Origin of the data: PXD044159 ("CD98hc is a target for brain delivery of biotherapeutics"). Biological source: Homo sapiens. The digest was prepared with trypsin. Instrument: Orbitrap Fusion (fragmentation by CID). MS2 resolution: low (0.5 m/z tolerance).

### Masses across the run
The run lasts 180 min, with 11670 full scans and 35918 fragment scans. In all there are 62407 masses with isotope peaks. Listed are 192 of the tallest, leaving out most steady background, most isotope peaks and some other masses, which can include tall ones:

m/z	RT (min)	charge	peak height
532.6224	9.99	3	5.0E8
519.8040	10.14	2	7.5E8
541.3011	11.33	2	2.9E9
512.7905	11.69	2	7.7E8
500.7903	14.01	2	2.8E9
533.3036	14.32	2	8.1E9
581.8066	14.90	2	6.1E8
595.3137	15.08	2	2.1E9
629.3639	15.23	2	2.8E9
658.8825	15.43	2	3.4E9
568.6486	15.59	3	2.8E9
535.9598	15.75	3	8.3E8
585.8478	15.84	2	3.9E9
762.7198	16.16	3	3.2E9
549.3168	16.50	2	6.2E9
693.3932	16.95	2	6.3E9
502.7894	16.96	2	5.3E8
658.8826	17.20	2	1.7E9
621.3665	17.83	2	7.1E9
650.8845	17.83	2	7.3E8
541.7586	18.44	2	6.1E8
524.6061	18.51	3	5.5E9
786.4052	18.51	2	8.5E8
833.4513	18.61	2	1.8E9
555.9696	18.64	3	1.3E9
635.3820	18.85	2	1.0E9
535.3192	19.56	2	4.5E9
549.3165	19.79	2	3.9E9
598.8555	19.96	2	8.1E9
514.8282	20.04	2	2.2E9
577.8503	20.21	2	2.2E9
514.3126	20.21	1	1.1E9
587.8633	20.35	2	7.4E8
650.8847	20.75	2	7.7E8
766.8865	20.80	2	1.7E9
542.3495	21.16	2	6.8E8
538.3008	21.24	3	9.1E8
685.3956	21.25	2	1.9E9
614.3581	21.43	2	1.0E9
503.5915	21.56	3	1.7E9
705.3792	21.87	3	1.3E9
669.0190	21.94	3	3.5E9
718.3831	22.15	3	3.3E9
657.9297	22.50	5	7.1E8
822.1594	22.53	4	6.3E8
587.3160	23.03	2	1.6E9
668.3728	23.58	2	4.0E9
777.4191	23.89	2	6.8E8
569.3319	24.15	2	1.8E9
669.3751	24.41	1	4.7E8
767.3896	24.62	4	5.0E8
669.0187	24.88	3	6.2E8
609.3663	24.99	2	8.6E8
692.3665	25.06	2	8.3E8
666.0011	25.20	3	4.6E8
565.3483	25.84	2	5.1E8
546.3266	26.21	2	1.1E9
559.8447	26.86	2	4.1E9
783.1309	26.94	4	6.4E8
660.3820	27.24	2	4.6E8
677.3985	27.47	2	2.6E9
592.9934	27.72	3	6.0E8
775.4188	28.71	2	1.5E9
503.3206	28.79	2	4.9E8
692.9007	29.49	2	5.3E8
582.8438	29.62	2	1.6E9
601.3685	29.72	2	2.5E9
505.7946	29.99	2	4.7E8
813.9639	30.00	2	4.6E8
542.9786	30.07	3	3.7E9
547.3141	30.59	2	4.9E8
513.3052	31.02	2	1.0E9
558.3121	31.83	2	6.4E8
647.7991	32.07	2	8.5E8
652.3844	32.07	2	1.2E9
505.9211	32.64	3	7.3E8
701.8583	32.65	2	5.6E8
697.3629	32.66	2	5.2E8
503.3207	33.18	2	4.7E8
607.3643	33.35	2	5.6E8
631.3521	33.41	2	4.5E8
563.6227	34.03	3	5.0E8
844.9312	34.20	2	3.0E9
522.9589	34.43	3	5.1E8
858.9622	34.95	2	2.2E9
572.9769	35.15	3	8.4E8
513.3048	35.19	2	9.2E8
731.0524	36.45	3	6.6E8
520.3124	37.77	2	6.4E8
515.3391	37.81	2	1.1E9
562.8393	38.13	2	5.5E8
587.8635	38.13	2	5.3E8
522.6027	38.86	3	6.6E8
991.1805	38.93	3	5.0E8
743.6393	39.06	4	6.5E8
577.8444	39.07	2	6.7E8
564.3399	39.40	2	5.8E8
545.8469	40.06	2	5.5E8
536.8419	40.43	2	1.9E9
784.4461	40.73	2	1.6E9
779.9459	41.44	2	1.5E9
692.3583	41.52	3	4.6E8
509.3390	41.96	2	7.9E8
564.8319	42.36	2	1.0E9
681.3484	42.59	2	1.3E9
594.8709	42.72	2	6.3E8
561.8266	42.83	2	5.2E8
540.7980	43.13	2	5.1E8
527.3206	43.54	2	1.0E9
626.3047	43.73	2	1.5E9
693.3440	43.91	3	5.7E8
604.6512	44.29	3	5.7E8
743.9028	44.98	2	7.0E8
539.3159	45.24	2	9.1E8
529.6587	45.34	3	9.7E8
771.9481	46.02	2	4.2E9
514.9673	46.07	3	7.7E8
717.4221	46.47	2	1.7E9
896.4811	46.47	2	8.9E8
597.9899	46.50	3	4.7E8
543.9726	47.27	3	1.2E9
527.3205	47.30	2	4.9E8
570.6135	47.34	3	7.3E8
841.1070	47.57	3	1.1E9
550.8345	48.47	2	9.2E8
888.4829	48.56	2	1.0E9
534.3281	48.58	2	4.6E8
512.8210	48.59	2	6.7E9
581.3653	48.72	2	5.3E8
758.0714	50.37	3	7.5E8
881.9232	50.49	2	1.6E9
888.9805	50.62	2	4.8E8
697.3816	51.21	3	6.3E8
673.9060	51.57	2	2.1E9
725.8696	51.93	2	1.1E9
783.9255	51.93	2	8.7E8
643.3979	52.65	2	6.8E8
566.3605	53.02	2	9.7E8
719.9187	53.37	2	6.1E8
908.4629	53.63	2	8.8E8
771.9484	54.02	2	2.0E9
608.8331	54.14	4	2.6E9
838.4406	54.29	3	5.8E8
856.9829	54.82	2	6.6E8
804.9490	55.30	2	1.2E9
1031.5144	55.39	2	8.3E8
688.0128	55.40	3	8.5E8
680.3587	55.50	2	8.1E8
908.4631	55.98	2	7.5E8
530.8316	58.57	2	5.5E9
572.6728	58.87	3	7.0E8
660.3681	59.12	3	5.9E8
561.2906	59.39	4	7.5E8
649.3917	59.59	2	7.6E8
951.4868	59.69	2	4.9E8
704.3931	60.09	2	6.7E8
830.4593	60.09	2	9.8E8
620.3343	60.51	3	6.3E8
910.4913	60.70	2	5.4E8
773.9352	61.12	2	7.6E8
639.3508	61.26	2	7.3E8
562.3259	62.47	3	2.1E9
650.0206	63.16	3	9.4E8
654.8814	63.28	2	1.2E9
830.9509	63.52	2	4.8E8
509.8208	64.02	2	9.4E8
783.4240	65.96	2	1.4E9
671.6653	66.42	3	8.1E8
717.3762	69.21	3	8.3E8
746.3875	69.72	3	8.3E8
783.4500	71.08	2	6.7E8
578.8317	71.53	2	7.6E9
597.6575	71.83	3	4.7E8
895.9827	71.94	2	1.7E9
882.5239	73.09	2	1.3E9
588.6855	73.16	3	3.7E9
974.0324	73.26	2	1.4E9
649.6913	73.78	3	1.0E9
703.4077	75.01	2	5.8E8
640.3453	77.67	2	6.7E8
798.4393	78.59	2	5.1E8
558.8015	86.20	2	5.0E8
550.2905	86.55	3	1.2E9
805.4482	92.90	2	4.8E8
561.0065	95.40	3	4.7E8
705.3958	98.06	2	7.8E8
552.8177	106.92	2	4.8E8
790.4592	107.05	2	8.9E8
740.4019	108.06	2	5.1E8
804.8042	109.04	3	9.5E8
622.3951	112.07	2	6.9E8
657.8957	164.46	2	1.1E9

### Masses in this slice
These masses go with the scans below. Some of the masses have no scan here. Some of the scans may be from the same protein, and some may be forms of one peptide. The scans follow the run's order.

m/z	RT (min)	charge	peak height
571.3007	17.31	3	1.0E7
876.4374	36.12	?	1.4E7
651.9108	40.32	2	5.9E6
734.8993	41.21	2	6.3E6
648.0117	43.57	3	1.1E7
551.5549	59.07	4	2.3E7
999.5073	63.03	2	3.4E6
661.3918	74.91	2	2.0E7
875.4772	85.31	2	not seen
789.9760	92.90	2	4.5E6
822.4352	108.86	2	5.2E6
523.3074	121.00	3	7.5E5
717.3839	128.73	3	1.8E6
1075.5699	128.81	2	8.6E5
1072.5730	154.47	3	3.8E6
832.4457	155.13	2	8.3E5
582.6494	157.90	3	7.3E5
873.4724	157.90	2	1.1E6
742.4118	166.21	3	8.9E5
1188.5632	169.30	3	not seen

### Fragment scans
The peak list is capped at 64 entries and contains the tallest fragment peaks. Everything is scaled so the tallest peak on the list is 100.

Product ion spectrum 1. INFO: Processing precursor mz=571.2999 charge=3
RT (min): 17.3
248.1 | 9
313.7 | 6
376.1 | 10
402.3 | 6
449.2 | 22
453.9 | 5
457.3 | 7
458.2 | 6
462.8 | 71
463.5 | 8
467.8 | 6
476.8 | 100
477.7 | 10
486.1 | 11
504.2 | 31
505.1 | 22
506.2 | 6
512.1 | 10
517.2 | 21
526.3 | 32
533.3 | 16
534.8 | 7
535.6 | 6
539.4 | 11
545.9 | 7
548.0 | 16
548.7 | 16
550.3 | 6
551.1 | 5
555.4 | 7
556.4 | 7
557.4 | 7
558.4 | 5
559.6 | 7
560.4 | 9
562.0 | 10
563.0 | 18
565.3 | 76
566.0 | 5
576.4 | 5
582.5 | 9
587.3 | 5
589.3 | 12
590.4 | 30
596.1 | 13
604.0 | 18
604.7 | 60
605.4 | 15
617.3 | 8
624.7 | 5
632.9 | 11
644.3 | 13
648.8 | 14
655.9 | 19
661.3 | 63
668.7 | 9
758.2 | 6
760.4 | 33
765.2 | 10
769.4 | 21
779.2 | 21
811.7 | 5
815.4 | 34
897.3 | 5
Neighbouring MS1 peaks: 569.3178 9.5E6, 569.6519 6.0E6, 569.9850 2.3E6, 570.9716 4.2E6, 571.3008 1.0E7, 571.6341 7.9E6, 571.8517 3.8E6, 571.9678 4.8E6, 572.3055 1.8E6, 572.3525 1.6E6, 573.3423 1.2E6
Putative IDs:
1. (+229.16)-ANATGGGGHVQMVQR	high, 99%
Source protein: Polyunsaturated fatty acid 5-lipoxygenase (ALOX5, P09917)
Marked peaks:
376.1 y11^3
402.3 y3
449.2 y7^2
476.8 b9^2
526.3 b10^2
533.3 y4
534.8 y10^2
565.3 parent-18^3
587.3 b4
590.4 b11^2
644.3 b5 or y5-17
655.9 b12^2
661.3 y5
758.2 b7
760.4 y6
769.4 b14^2
815.4 b8
897.3 y7

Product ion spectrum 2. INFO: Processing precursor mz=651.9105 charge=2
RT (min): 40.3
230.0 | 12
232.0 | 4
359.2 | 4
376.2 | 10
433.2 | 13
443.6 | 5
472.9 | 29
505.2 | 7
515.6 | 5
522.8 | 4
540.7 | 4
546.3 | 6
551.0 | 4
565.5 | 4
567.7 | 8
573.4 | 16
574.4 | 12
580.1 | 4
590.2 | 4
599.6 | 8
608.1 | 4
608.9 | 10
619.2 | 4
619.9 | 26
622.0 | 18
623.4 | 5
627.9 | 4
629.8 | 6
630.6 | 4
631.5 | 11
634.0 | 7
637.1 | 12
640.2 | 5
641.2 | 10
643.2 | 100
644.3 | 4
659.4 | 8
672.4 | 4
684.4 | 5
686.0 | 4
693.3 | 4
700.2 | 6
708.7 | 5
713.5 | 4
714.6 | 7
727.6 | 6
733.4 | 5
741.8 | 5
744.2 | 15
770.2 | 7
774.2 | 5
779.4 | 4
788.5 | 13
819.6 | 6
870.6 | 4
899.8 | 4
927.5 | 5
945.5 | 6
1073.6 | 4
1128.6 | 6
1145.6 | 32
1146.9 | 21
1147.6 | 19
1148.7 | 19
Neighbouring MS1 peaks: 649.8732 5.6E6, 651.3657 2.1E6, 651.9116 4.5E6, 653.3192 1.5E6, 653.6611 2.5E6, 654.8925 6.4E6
Putative IDs:
1. (+229.16)-ERELLGK(+229.16)	high, 98%
Source protein: Extended synaptotagmin-1 (ESYT1, Q9BSJ8)
Marked peaks:
376.2 y1
433.2 y2
472.9 y6^2
546.3 y3
643.2 parent-18^2
659.4 y4
788.5 y5
870.6 b5

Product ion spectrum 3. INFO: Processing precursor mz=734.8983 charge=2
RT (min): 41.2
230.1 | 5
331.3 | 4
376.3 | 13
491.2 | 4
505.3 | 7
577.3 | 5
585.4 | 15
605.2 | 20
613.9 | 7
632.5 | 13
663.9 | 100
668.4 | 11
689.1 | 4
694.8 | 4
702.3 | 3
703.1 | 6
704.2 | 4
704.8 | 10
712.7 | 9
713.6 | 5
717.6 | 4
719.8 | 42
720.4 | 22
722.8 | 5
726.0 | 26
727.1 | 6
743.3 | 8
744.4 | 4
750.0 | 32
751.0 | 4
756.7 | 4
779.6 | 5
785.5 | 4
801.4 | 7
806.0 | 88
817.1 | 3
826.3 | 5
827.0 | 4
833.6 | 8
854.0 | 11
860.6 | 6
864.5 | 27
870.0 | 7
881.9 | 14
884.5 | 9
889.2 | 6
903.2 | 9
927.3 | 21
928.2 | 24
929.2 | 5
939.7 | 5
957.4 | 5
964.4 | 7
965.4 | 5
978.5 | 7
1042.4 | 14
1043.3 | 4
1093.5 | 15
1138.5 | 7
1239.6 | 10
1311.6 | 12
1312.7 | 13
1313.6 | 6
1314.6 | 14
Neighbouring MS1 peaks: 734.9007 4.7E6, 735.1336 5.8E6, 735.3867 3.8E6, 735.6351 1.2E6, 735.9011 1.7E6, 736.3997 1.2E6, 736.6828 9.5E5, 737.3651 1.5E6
Putative IDs:
1. (+229.16)-TC(+57.02)NPVYEK(+229.16)	high, 99%
Source protein: Neurogenic locus notch homolog protein 3 (NOTCH3, Q9UM47)
Marked peaks:
331.3 b1
376.3 y1
491.2 b2
505.3 y2
577.3 a3
605.2 b3
668.4 y3
702.3 b4
726.0 parent-18^2
801.4 b5
864.5 y5
964.4 b6
965.4 b6 isotope
978.5 y6
1093.5 b7
1138.5 y7

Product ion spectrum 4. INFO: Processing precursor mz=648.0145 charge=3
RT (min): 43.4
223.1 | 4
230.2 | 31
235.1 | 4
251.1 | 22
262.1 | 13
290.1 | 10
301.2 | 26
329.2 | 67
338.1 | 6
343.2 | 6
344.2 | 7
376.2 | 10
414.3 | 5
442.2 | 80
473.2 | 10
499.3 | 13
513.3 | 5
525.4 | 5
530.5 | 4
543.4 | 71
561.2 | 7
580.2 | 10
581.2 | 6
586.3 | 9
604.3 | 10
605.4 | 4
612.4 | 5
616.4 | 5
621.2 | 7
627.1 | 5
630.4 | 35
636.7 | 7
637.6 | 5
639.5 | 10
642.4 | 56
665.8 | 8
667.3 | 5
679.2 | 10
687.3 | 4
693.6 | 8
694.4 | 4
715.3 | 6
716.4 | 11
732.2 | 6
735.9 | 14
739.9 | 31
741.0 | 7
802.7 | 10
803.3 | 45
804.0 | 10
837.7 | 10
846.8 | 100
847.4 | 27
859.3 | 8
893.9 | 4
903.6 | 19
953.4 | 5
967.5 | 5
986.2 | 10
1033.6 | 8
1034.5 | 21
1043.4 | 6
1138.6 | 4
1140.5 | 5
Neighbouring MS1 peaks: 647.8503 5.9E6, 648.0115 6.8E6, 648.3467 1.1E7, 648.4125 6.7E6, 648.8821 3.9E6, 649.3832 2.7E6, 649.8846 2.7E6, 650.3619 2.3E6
Putative IDs:
1. HLSPYATLTVGDSSHK(+229.16)	high, 99%
Source protein: Extended synaptotagmin-1 (ESYT1, Q9BSJ8)
Marked peaks:
223.1 a2
251.1 b2
338.1 b3
344.2 y4^2
376.2 y1
442.2 b8^2
513.3 y2
530.5 y8^2
580.2 b5-18
642.4 parent-18^3
687.3 y4
715.3 b14^2
803.3 y13^2
837.7 y14-18^2
846.8 y14^2
859.3 y6
1140.5 b11

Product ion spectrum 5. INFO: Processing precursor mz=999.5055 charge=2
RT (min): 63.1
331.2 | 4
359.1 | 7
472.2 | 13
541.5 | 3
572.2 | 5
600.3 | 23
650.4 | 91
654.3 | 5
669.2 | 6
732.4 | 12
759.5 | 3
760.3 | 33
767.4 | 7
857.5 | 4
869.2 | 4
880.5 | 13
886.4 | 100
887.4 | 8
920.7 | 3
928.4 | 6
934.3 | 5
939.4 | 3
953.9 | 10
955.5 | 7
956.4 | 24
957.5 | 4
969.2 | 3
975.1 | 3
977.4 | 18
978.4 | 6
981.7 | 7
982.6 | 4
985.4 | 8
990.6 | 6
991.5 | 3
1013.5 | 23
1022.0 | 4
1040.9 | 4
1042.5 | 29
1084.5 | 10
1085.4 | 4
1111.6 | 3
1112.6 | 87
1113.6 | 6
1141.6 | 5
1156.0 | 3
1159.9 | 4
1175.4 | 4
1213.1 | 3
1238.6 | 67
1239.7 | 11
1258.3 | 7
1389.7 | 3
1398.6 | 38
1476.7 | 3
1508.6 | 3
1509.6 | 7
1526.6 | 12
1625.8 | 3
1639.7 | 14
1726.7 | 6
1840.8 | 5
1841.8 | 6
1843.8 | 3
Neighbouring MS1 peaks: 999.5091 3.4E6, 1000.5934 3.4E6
Putative IDs:
1. (+229.16)-ELQC(+57.02)PVGVPC(+57.02)QQTPR	high, 99%
Source protein: Neurogenic locus notch homolog protein 3 (NOTCH3, Q9UM47)
Marked peaks:
331.2 a1
359.1 b1
472.2 b2
572.2 a3
600.3 b3
732.4 a4
760.3 b4
857.5 b5
886.4 y7
887.4 y7 isotope
928.4 a6
939.4 b6-17
956.4 b6
957.5 b6 isotope
985.4 y8
990.6 parent-18^2
1013.5 b7
1042.5 y9
1084.5 a8
1112.6 b8
1113.6 b8 isotope
1141.6 y10
1238.6 y11
1239.7 y11 isotope
1398.6 y12
1508.6 y13-18
1509.6 y13-17
1526.6 y13
1625.8 b12
1639.7 y14
1726.7 b13

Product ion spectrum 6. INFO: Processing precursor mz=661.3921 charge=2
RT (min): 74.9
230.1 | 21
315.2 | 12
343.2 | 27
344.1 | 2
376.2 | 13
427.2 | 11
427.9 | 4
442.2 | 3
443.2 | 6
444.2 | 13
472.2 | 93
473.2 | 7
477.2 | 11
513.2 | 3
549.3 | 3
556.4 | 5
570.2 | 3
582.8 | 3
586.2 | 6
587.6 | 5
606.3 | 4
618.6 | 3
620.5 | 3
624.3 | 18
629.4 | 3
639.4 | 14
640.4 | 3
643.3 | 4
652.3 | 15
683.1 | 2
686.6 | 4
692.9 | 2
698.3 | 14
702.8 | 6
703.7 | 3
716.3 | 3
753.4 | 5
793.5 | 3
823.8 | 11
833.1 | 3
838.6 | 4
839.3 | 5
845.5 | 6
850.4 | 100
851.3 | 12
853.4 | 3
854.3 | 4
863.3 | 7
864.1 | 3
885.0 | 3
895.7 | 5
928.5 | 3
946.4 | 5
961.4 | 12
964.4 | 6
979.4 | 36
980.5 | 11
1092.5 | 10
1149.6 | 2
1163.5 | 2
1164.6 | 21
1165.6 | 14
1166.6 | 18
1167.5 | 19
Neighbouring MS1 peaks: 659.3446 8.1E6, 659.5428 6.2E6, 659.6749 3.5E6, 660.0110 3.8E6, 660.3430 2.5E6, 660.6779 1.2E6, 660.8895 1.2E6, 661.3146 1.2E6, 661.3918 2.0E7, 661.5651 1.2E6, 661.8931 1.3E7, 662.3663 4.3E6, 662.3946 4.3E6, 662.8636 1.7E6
Putative IDs:
1. (+229.16)-LEMIETK(+229.16)	fairly high, 90%
Source protein: Periaxin (PRX, Q9BXM0) (or a close relative)
Marked peaks:
315.2 a1
343.2 b1
376.2 y1
444.2 a2
472.2 b2
473.2 b2 isotope
477.2 y2
606.3 y3
652.3 parent-18^2
698.3 b4-18
716.3 b4
845.5 b5
850.4 y5
851.3 y5 isotope
928.5 b6-18
946.4 b6
961.4 y6-18
979.4 y6
980.5 y6 isotope

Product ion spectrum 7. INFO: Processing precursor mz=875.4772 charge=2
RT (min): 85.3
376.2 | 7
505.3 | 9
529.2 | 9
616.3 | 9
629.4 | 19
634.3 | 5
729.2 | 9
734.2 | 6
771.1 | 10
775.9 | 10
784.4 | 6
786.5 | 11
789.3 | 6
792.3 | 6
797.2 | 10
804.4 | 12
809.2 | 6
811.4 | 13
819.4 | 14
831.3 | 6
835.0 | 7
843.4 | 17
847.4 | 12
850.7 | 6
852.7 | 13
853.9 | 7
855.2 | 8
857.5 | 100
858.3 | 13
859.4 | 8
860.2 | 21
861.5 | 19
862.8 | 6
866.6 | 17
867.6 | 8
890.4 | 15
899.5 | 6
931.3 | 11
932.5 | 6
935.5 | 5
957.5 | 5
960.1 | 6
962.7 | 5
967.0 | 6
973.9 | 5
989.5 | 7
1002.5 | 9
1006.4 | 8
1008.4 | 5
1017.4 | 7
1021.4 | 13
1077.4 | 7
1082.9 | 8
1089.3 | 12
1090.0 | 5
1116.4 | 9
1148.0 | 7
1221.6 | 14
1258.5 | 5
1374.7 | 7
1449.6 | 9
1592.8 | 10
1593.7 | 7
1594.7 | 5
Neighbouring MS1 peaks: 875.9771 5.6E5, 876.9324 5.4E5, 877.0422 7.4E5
Putative IDs:
1. (+229.16)-AVESLMAANEEK(+229.16)	high, 99%
Source protein: Liprin-beta-1 (PPFIBP1, Q86W92)
Marked peaks:
376.2 y1
505.3 y2
529.2 b3
616.3 b4
634.3 y3
729.2 b5
819.4 y5
860.2 b6
866.6 parent-18^2
890.4 y6
931.3 b7
932.5 b7 isotope
1002.5 b8
1021.4 y7
1116.4 b9
1221.6 y9
1374.7 b11
1449.6 y11

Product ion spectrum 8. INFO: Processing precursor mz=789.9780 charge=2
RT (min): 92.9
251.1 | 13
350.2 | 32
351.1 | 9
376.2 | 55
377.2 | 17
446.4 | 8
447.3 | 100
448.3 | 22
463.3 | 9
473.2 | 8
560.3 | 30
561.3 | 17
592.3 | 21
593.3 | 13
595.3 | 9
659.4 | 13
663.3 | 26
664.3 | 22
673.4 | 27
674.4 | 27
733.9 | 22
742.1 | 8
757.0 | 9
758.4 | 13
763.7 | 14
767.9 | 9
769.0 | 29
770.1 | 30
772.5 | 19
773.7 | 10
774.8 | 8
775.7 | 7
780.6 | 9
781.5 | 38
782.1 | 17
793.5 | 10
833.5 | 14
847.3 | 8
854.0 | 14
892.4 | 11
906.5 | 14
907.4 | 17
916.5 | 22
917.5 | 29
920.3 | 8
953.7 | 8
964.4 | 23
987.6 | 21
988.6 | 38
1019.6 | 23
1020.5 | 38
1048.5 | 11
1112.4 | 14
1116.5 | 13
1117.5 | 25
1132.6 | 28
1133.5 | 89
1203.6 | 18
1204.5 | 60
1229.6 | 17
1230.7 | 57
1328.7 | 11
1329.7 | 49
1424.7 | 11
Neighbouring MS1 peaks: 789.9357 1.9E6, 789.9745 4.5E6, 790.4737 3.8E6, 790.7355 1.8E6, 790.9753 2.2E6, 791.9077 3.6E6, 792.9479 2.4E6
Putative IDs:
1. IHVLEAQDLIAK(+229.16)	high, 99%
Source protein: Extended synaptotagmin-1 (ESYT1, Q9BSJ8)
Marked peaks:
251.1 b2
350.2 b3
351.1 b3 isotope
376.2 y1
377.2 y1 isotope
446.4 b4-17
447.3 y2
448.3 y2 isotope
463.3 b4
560.3 y3
592.3 b5
663.3 b6
673.4 y4
906.5 b8
916.5 y6
987.6 y7
1019.6 b9
1116.5 y8
1132.6 b10
1203.6 b11
1229.6 y9
1328.7 y10

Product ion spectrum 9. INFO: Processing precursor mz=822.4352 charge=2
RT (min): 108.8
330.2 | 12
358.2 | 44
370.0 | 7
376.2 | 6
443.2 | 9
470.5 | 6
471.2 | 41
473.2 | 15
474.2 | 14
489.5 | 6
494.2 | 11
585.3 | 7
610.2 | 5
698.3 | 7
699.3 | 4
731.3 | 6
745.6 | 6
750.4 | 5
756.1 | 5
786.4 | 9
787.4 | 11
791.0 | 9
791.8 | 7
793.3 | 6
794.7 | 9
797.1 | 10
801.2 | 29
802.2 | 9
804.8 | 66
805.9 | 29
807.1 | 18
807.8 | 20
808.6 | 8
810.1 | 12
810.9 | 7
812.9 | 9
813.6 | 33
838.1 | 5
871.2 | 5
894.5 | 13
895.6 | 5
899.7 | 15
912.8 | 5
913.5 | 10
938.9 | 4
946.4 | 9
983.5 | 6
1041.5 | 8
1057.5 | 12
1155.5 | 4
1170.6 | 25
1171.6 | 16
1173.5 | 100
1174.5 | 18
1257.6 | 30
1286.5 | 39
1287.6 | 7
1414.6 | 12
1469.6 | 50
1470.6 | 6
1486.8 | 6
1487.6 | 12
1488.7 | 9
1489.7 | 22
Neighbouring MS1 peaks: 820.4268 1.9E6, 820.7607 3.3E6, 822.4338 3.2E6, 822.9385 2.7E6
Putative IDs:
1. (+229.16)-QLPYYYLSPDR	high, 99%
Source protein: Polyunsaturated fatty acid 5-lipoxygenase (ALOX5, P09917)
Marked peaks:
330.2 a1
358.2 b1
370.0 y3-17
443.2 a2
471.2 b2
731.3 b4
750.4 y6
813.6 parent-18^2
894.5 b5
895.6 b5 isotope
913.5 y7
1057.5 b6
1155.5 y9-18
1170.6 b7
1171.6 b7 isotope
1173.5 y9
1174.5 y9 isotope
1257.6 b8
1286.5 y10
1287.6 y10 isotope
1469.6 b10
1470.6 b10 isotope

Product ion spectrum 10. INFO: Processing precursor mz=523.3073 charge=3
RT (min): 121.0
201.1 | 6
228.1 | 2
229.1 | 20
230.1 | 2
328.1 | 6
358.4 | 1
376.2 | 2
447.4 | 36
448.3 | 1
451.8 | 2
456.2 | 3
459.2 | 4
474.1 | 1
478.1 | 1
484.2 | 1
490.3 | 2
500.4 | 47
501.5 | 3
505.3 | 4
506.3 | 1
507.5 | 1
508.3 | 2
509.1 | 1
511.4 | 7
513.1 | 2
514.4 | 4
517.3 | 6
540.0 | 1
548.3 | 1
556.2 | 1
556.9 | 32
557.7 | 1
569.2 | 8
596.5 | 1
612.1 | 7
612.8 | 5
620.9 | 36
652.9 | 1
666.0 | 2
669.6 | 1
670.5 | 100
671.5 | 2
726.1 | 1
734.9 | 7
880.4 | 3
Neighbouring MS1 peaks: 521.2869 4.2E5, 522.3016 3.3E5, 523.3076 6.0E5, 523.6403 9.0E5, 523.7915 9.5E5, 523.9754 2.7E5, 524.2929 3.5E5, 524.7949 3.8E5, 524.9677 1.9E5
Putative IDs:
1. VEVQLPELFHK(+229.16)	high, 99%
Source protein: Voltage-gated potassium channel subunit beta-2 (KCNAB2, Q13303)
Marked peaks:
201.1 a2
229.1 b2
328.1 b3
447.4 y9^3
451.8 y5^2
456.2 b4
490.3 y10^3
500.4 y6^2
517.3 parent-18^3
556.9 y7^2
569.2 b5
620.9 y8^2
670.5 y9^2
734.9 y10^2

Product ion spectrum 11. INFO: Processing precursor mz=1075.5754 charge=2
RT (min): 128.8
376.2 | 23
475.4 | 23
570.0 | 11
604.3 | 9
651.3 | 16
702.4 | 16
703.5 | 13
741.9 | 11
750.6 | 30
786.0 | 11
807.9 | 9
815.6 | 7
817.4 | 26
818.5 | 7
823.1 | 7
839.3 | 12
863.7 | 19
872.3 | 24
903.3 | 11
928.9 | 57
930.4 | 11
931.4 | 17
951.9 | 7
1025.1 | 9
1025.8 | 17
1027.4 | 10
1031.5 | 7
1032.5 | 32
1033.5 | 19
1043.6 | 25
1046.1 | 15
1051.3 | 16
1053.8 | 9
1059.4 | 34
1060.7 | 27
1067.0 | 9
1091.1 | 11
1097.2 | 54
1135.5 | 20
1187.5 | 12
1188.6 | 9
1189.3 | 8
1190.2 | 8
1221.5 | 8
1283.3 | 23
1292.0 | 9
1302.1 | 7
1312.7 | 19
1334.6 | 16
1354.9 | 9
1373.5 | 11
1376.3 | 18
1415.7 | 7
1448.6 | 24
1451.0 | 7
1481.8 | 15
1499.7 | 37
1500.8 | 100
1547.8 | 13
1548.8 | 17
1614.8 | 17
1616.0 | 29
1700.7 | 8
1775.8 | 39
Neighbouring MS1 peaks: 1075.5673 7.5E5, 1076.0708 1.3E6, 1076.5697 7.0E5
Putative IDs:
1. FFLQDPQSQELDVQVK(+229.16)	high, 99%
Source protein: Extended synaptotagmin-1 (ESYT1, Q9BSJ8)
Marked peaks:
376.2 y1
475.4 y2
651.3 b5
702.4 y4
750.6 y11^2
807.9 y12^2
817.4 y5
818.5 y5 isotope
928.9 y14^2
930.4 y6
1059.4 y7
1187.5 y8
1188.6 y8 isotope
1448.6 b12
1481.8 y11-18
1499.7 y11
1614.8 y12

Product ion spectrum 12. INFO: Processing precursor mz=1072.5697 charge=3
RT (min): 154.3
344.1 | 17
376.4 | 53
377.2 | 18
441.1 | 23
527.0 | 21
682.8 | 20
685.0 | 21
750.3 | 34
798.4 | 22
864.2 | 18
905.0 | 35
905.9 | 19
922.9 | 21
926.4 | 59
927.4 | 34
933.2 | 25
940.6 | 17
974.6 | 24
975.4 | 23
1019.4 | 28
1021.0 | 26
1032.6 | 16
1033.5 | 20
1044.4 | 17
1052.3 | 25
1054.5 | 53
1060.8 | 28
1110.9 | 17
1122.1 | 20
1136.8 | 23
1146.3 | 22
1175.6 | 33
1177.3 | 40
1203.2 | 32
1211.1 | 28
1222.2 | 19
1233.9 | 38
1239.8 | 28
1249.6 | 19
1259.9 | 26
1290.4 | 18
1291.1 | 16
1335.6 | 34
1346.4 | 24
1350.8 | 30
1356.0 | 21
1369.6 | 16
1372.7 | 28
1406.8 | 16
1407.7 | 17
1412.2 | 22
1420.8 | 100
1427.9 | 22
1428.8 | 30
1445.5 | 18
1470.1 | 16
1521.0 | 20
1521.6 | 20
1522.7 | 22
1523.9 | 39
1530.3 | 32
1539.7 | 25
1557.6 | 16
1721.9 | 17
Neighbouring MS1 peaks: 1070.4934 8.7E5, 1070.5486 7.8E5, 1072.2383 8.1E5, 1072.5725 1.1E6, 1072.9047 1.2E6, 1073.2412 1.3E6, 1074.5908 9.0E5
Putative IDs:
1. (+229.16)-IEPELDGSAQVTSHDASTN(+0.98)GLINFIK(+229.16)	fairly high, 85%
2. (+229.16)-IEPELDGSAQ(+0.98)VTSHDASTNGLINFIK(+229.16)	very low, 10%
The doubt is over which residue is modified.
Source protein: Glucose-6-phosphate isomerase (GPI, P06744)
Marked peaks, assuming the first:
376.4 y1
377.2 y1 isotope
750.3 y4
905.0 b15^2
926.4 b6
927.4 b6 isotope
940.6 b16^2
1033.5 y7
1136.8 y20-18^2
1177.3 b21^2
1203.2 y21^2
1233.9 b22^2
1249.6 y9
1259.9 y22^2
1290.4 b23^2
1350.8 b11-18
1372.7 y24^2
1407.7 y11
1420.8 b25^2
1522.7 y12

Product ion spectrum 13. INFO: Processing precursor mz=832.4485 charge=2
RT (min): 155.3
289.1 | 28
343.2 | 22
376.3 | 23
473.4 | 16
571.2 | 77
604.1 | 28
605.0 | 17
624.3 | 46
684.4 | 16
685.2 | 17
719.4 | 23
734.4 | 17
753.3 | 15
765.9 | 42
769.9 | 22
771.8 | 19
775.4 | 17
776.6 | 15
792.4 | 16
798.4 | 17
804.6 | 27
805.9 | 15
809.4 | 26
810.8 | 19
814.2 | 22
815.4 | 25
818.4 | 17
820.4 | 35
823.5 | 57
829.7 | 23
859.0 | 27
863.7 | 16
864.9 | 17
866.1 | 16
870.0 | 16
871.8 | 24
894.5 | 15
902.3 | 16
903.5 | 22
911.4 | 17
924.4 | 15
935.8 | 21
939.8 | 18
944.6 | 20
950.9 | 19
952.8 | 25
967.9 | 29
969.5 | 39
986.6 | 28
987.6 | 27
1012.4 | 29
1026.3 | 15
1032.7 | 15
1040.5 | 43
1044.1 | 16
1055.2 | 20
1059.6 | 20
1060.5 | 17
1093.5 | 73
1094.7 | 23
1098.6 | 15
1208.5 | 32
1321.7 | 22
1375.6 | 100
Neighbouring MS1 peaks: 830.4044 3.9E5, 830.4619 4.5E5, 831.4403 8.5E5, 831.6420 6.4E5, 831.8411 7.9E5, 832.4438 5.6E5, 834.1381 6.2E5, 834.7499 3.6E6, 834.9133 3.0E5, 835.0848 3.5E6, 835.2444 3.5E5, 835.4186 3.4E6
Putative IDs:
1. (+229.16)-ILDNLLEGYDNR	high, 99%
Source protein: Gamma-aminobutyric acid receptor subunit alpha-6 (GABRA6, Q16445)
Marked peaks:
289.1 y2
343.2 b1
571.2 b3
624.3 y5
685.2 b4
753.3 y6
798.4 b5
823.5 parent-18^2
894.5 b6-17
911.4 b6
1040.5 b7
1093.5 y9
1208.5 y10
1321.7 y11
1375.6 b10

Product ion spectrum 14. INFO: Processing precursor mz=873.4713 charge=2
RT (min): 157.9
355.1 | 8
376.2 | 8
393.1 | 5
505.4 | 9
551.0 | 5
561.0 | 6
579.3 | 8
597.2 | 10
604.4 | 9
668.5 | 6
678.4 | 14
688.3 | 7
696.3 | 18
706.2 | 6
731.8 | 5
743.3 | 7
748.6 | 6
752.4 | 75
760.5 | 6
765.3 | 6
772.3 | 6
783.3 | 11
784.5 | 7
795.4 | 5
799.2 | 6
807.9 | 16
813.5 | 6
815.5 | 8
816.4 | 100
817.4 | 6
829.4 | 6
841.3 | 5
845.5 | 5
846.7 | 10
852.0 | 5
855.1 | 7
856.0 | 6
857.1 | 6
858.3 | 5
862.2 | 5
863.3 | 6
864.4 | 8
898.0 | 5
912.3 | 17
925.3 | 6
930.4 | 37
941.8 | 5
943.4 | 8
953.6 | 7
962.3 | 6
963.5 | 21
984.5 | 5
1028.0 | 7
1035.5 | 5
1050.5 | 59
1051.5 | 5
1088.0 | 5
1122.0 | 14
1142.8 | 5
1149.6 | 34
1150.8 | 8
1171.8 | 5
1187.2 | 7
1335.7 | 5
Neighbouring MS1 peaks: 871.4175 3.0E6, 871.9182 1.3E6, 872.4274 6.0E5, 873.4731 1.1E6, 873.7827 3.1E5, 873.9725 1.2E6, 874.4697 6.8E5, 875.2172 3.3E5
Putative IDs:
1. ELPAWVSFPDVEK(+229.16)	high, 99%
Source protein: Extended synaptotagmin-1 (ESYT1, Q9BSJ8)
Marked peaks:
376.2 y1
393.1 b4-18
505.4 y2
579.3 b5-18
597.2 b5
604.4 y3
678.4 b6-18
696.3 b6
752.4 y11^2
765.3 b7-18
783.3 b7
784.5 b7 isotope
816.4 y5
817.4 y5 isotope
864.4 parent-18^2
912.3 b8-18
930.4 b8
963.5 y6
1050.5 y7
1051.5 y7 isotope
1149.6 y8
1335.7 y9

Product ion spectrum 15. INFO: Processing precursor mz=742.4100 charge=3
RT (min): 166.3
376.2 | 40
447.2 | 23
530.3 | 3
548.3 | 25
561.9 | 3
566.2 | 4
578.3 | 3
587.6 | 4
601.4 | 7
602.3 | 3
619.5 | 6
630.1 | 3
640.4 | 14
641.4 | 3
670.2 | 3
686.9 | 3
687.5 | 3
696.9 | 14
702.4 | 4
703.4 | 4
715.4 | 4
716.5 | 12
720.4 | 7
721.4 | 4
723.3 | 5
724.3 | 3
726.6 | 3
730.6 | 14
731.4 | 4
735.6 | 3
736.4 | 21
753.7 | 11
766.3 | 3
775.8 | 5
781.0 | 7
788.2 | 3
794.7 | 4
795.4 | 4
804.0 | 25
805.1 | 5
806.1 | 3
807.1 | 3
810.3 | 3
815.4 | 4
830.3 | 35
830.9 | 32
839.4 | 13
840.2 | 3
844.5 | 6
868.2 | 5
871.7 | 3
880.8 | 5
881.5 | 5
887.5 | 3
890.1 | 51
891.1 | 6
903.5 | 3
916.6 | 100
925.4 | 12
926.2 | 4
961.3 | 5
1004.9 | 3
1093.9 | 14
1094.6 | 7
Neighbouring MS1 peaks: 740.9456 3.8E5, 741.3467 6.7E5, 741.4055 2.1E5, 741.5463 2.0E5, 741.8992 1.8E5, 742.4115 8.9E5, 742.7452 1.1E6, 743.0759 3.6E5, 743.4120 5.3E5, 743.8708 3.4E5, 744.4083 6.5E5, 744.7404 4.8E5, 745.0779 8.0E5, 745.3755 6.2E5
Putative IDs:
1. (+229.16)-DAM(+15.99)ELPDYVLLTATAK(+229.16)	fairly high, 90%
Source protein: Liprin-beta-1 (PPFIBP1, Q86W92)
Marked peaks:
376.2 y1
447.2 y2
530.3 y3-18
548.3 y3
601.4 y4-18
619.5 y4
640.4 b9^2
696.9 b10^2
720.4 y5
721.4 y5 isotope
736.4 parent-18^3
753.7 b11^2
804.0 b12^2
830.3 b13-18^2
839.4 b13^2
890.1 b14^2
916.6 b15-18^2
925.4 b15^2

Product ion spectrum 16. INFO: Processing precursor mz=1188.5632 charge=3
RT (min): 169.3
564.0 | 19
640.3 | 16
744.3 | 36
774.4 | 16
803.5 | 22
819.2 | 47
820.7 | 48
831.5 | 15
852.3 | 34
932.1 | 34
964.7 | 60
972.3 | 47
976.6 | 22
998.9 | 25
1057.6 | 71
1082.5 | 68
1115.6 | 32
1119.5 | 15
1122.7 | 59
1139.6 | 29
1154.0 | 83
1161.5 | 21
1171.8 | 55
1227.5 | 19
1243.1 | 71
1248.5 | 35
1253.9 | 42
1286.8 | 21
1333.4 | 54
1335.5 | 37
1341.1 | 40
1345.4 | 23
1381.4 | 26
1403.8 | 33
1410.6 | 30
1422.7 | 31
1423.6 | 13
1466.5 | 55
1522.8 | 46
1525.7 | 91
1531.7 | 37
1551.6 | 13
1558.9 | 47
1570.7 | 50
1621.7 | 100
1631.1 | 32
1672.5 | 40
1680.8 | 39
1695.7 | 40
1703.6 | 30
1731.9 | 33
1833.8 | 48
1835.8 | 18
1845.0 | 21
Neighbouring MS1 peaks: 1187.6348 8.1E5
Putative IDs:
1. (+229.16)-LC(+57.02)LQSPENDHC(+57.02)FPDAQSAADYLGALSAVER	high, 99%
Source protein: Neurogenic locus notch homolog protein 3 (NOTCH3, Q9UM47)
Marked peaks:
744.3 b4
803.5 a5
831.5 b5
998.9 b15-17^2 or b15-18^2
1057.6 b7
1139.6 y21^2
1253.9 y23^2
1286.8 b9
1335.5 y13
1381.4 b22^2
1410.6 y26^2 or b23^2
1422.7 y14
1531.7 y28^2
1621.7 y16
1631.1 b28^2
1695.7 b29^2
1833.8 y18

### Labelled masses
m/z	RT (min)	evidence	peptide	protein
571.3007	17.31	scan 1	(+229.16)-ANATGGGGHVQMVQR	ALOX5
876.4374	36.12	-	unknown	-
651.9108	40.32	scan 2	(+229.16)-ERELLGK(+229.16)	ESYT1
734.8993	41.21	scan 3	(+229.16)-TC(+57.02)NPVYEK(+229.16)	NOTCH3
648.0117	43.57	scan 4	HLSPYATLTVGDSSHK(+229.16)	ESYT1
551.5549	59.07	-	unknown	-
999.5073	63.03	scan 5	(+229.16)-ELQC(+57.02)PVGVPC(+57.02)QQTPR	NOTCH3
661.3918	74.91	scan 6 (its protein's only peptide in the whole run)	(+229.16)-LEMIETK(+229.16)	PRX (or a close relative) (rests on one peptide)
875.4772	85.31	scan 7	(+229.16)-AVESLMAANEEK(+229.16)	PPFIBP1
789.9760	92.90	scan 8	IHVLEAQDLIAK(+229.16)	ESYT1
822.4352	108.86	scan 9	(+229.16)-QLPYYYLSPDR	ALOX5
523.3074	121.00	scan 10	VEVQLPELFHK(+229.16)	KCNAB2
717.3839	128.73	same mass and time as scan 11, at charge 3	FFLQDPQSQELDVQVK(+229.16)	ESYT1
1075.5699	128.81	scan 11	FFLQDPQSQELDVQVK(+229.16)	ESYT1
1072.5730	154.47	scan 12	(+229.16)-IEPELDGSAQVTSHDASTN(+0.98)GLINFIK(+229.16) (site uncertain)	GPI
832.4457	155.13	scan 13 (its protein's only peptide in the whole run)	(+229.16)-ILDNLLEGYDNR	GABRA6 (rests on one peptide)
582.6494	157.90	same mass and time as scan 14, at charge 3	ELPAWVSFPDVEK(+229.16)	ESYT1
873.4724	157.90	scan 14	ELPAWVSFPDVEK(+229.16)	ESYT1
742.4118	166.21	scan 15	(+229.16)-DAM(+15.99)ELPDYVLLTATAK(+229.16)	PPFIBP1
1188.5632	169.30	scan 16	(+229.16)-LC(+57.02)LQSPENDHC(+57.02)FPDAQSAADYLGALSAVER	NOTCH3

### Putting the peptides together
- Scans 1 and 9: 2 peptides of Polyunsaturated fatty acid 5-lipoxygenase (ALOX5, P09917). These scans cover residues 425-439 and 657-667 of its 674 residues.
- Scans 2, 4, 8, 11 and 14: 5 peptides of Extended synaptotagmin-1 (ESYT1, Q9BSJ8). These scans cover residues 126-138, 531-546, 651-662, 818-833 and 1069-1075 of its 1104 residues.
- Scans 3, 5 and 16: 3 peptides of Neurogenic locus notch homolog protein 3 (NOTCH3, Q9UM47). These scans cover residues 1295-1309, 1466-1473 and 1590-1619 of its 2321 residues.
- Scans 7 and 15: 2 peptides of Liprin-beta-1 (PPFIBP1, Q86W92). These scans cover residues 311-322 and 884-899 of its 1011 residues.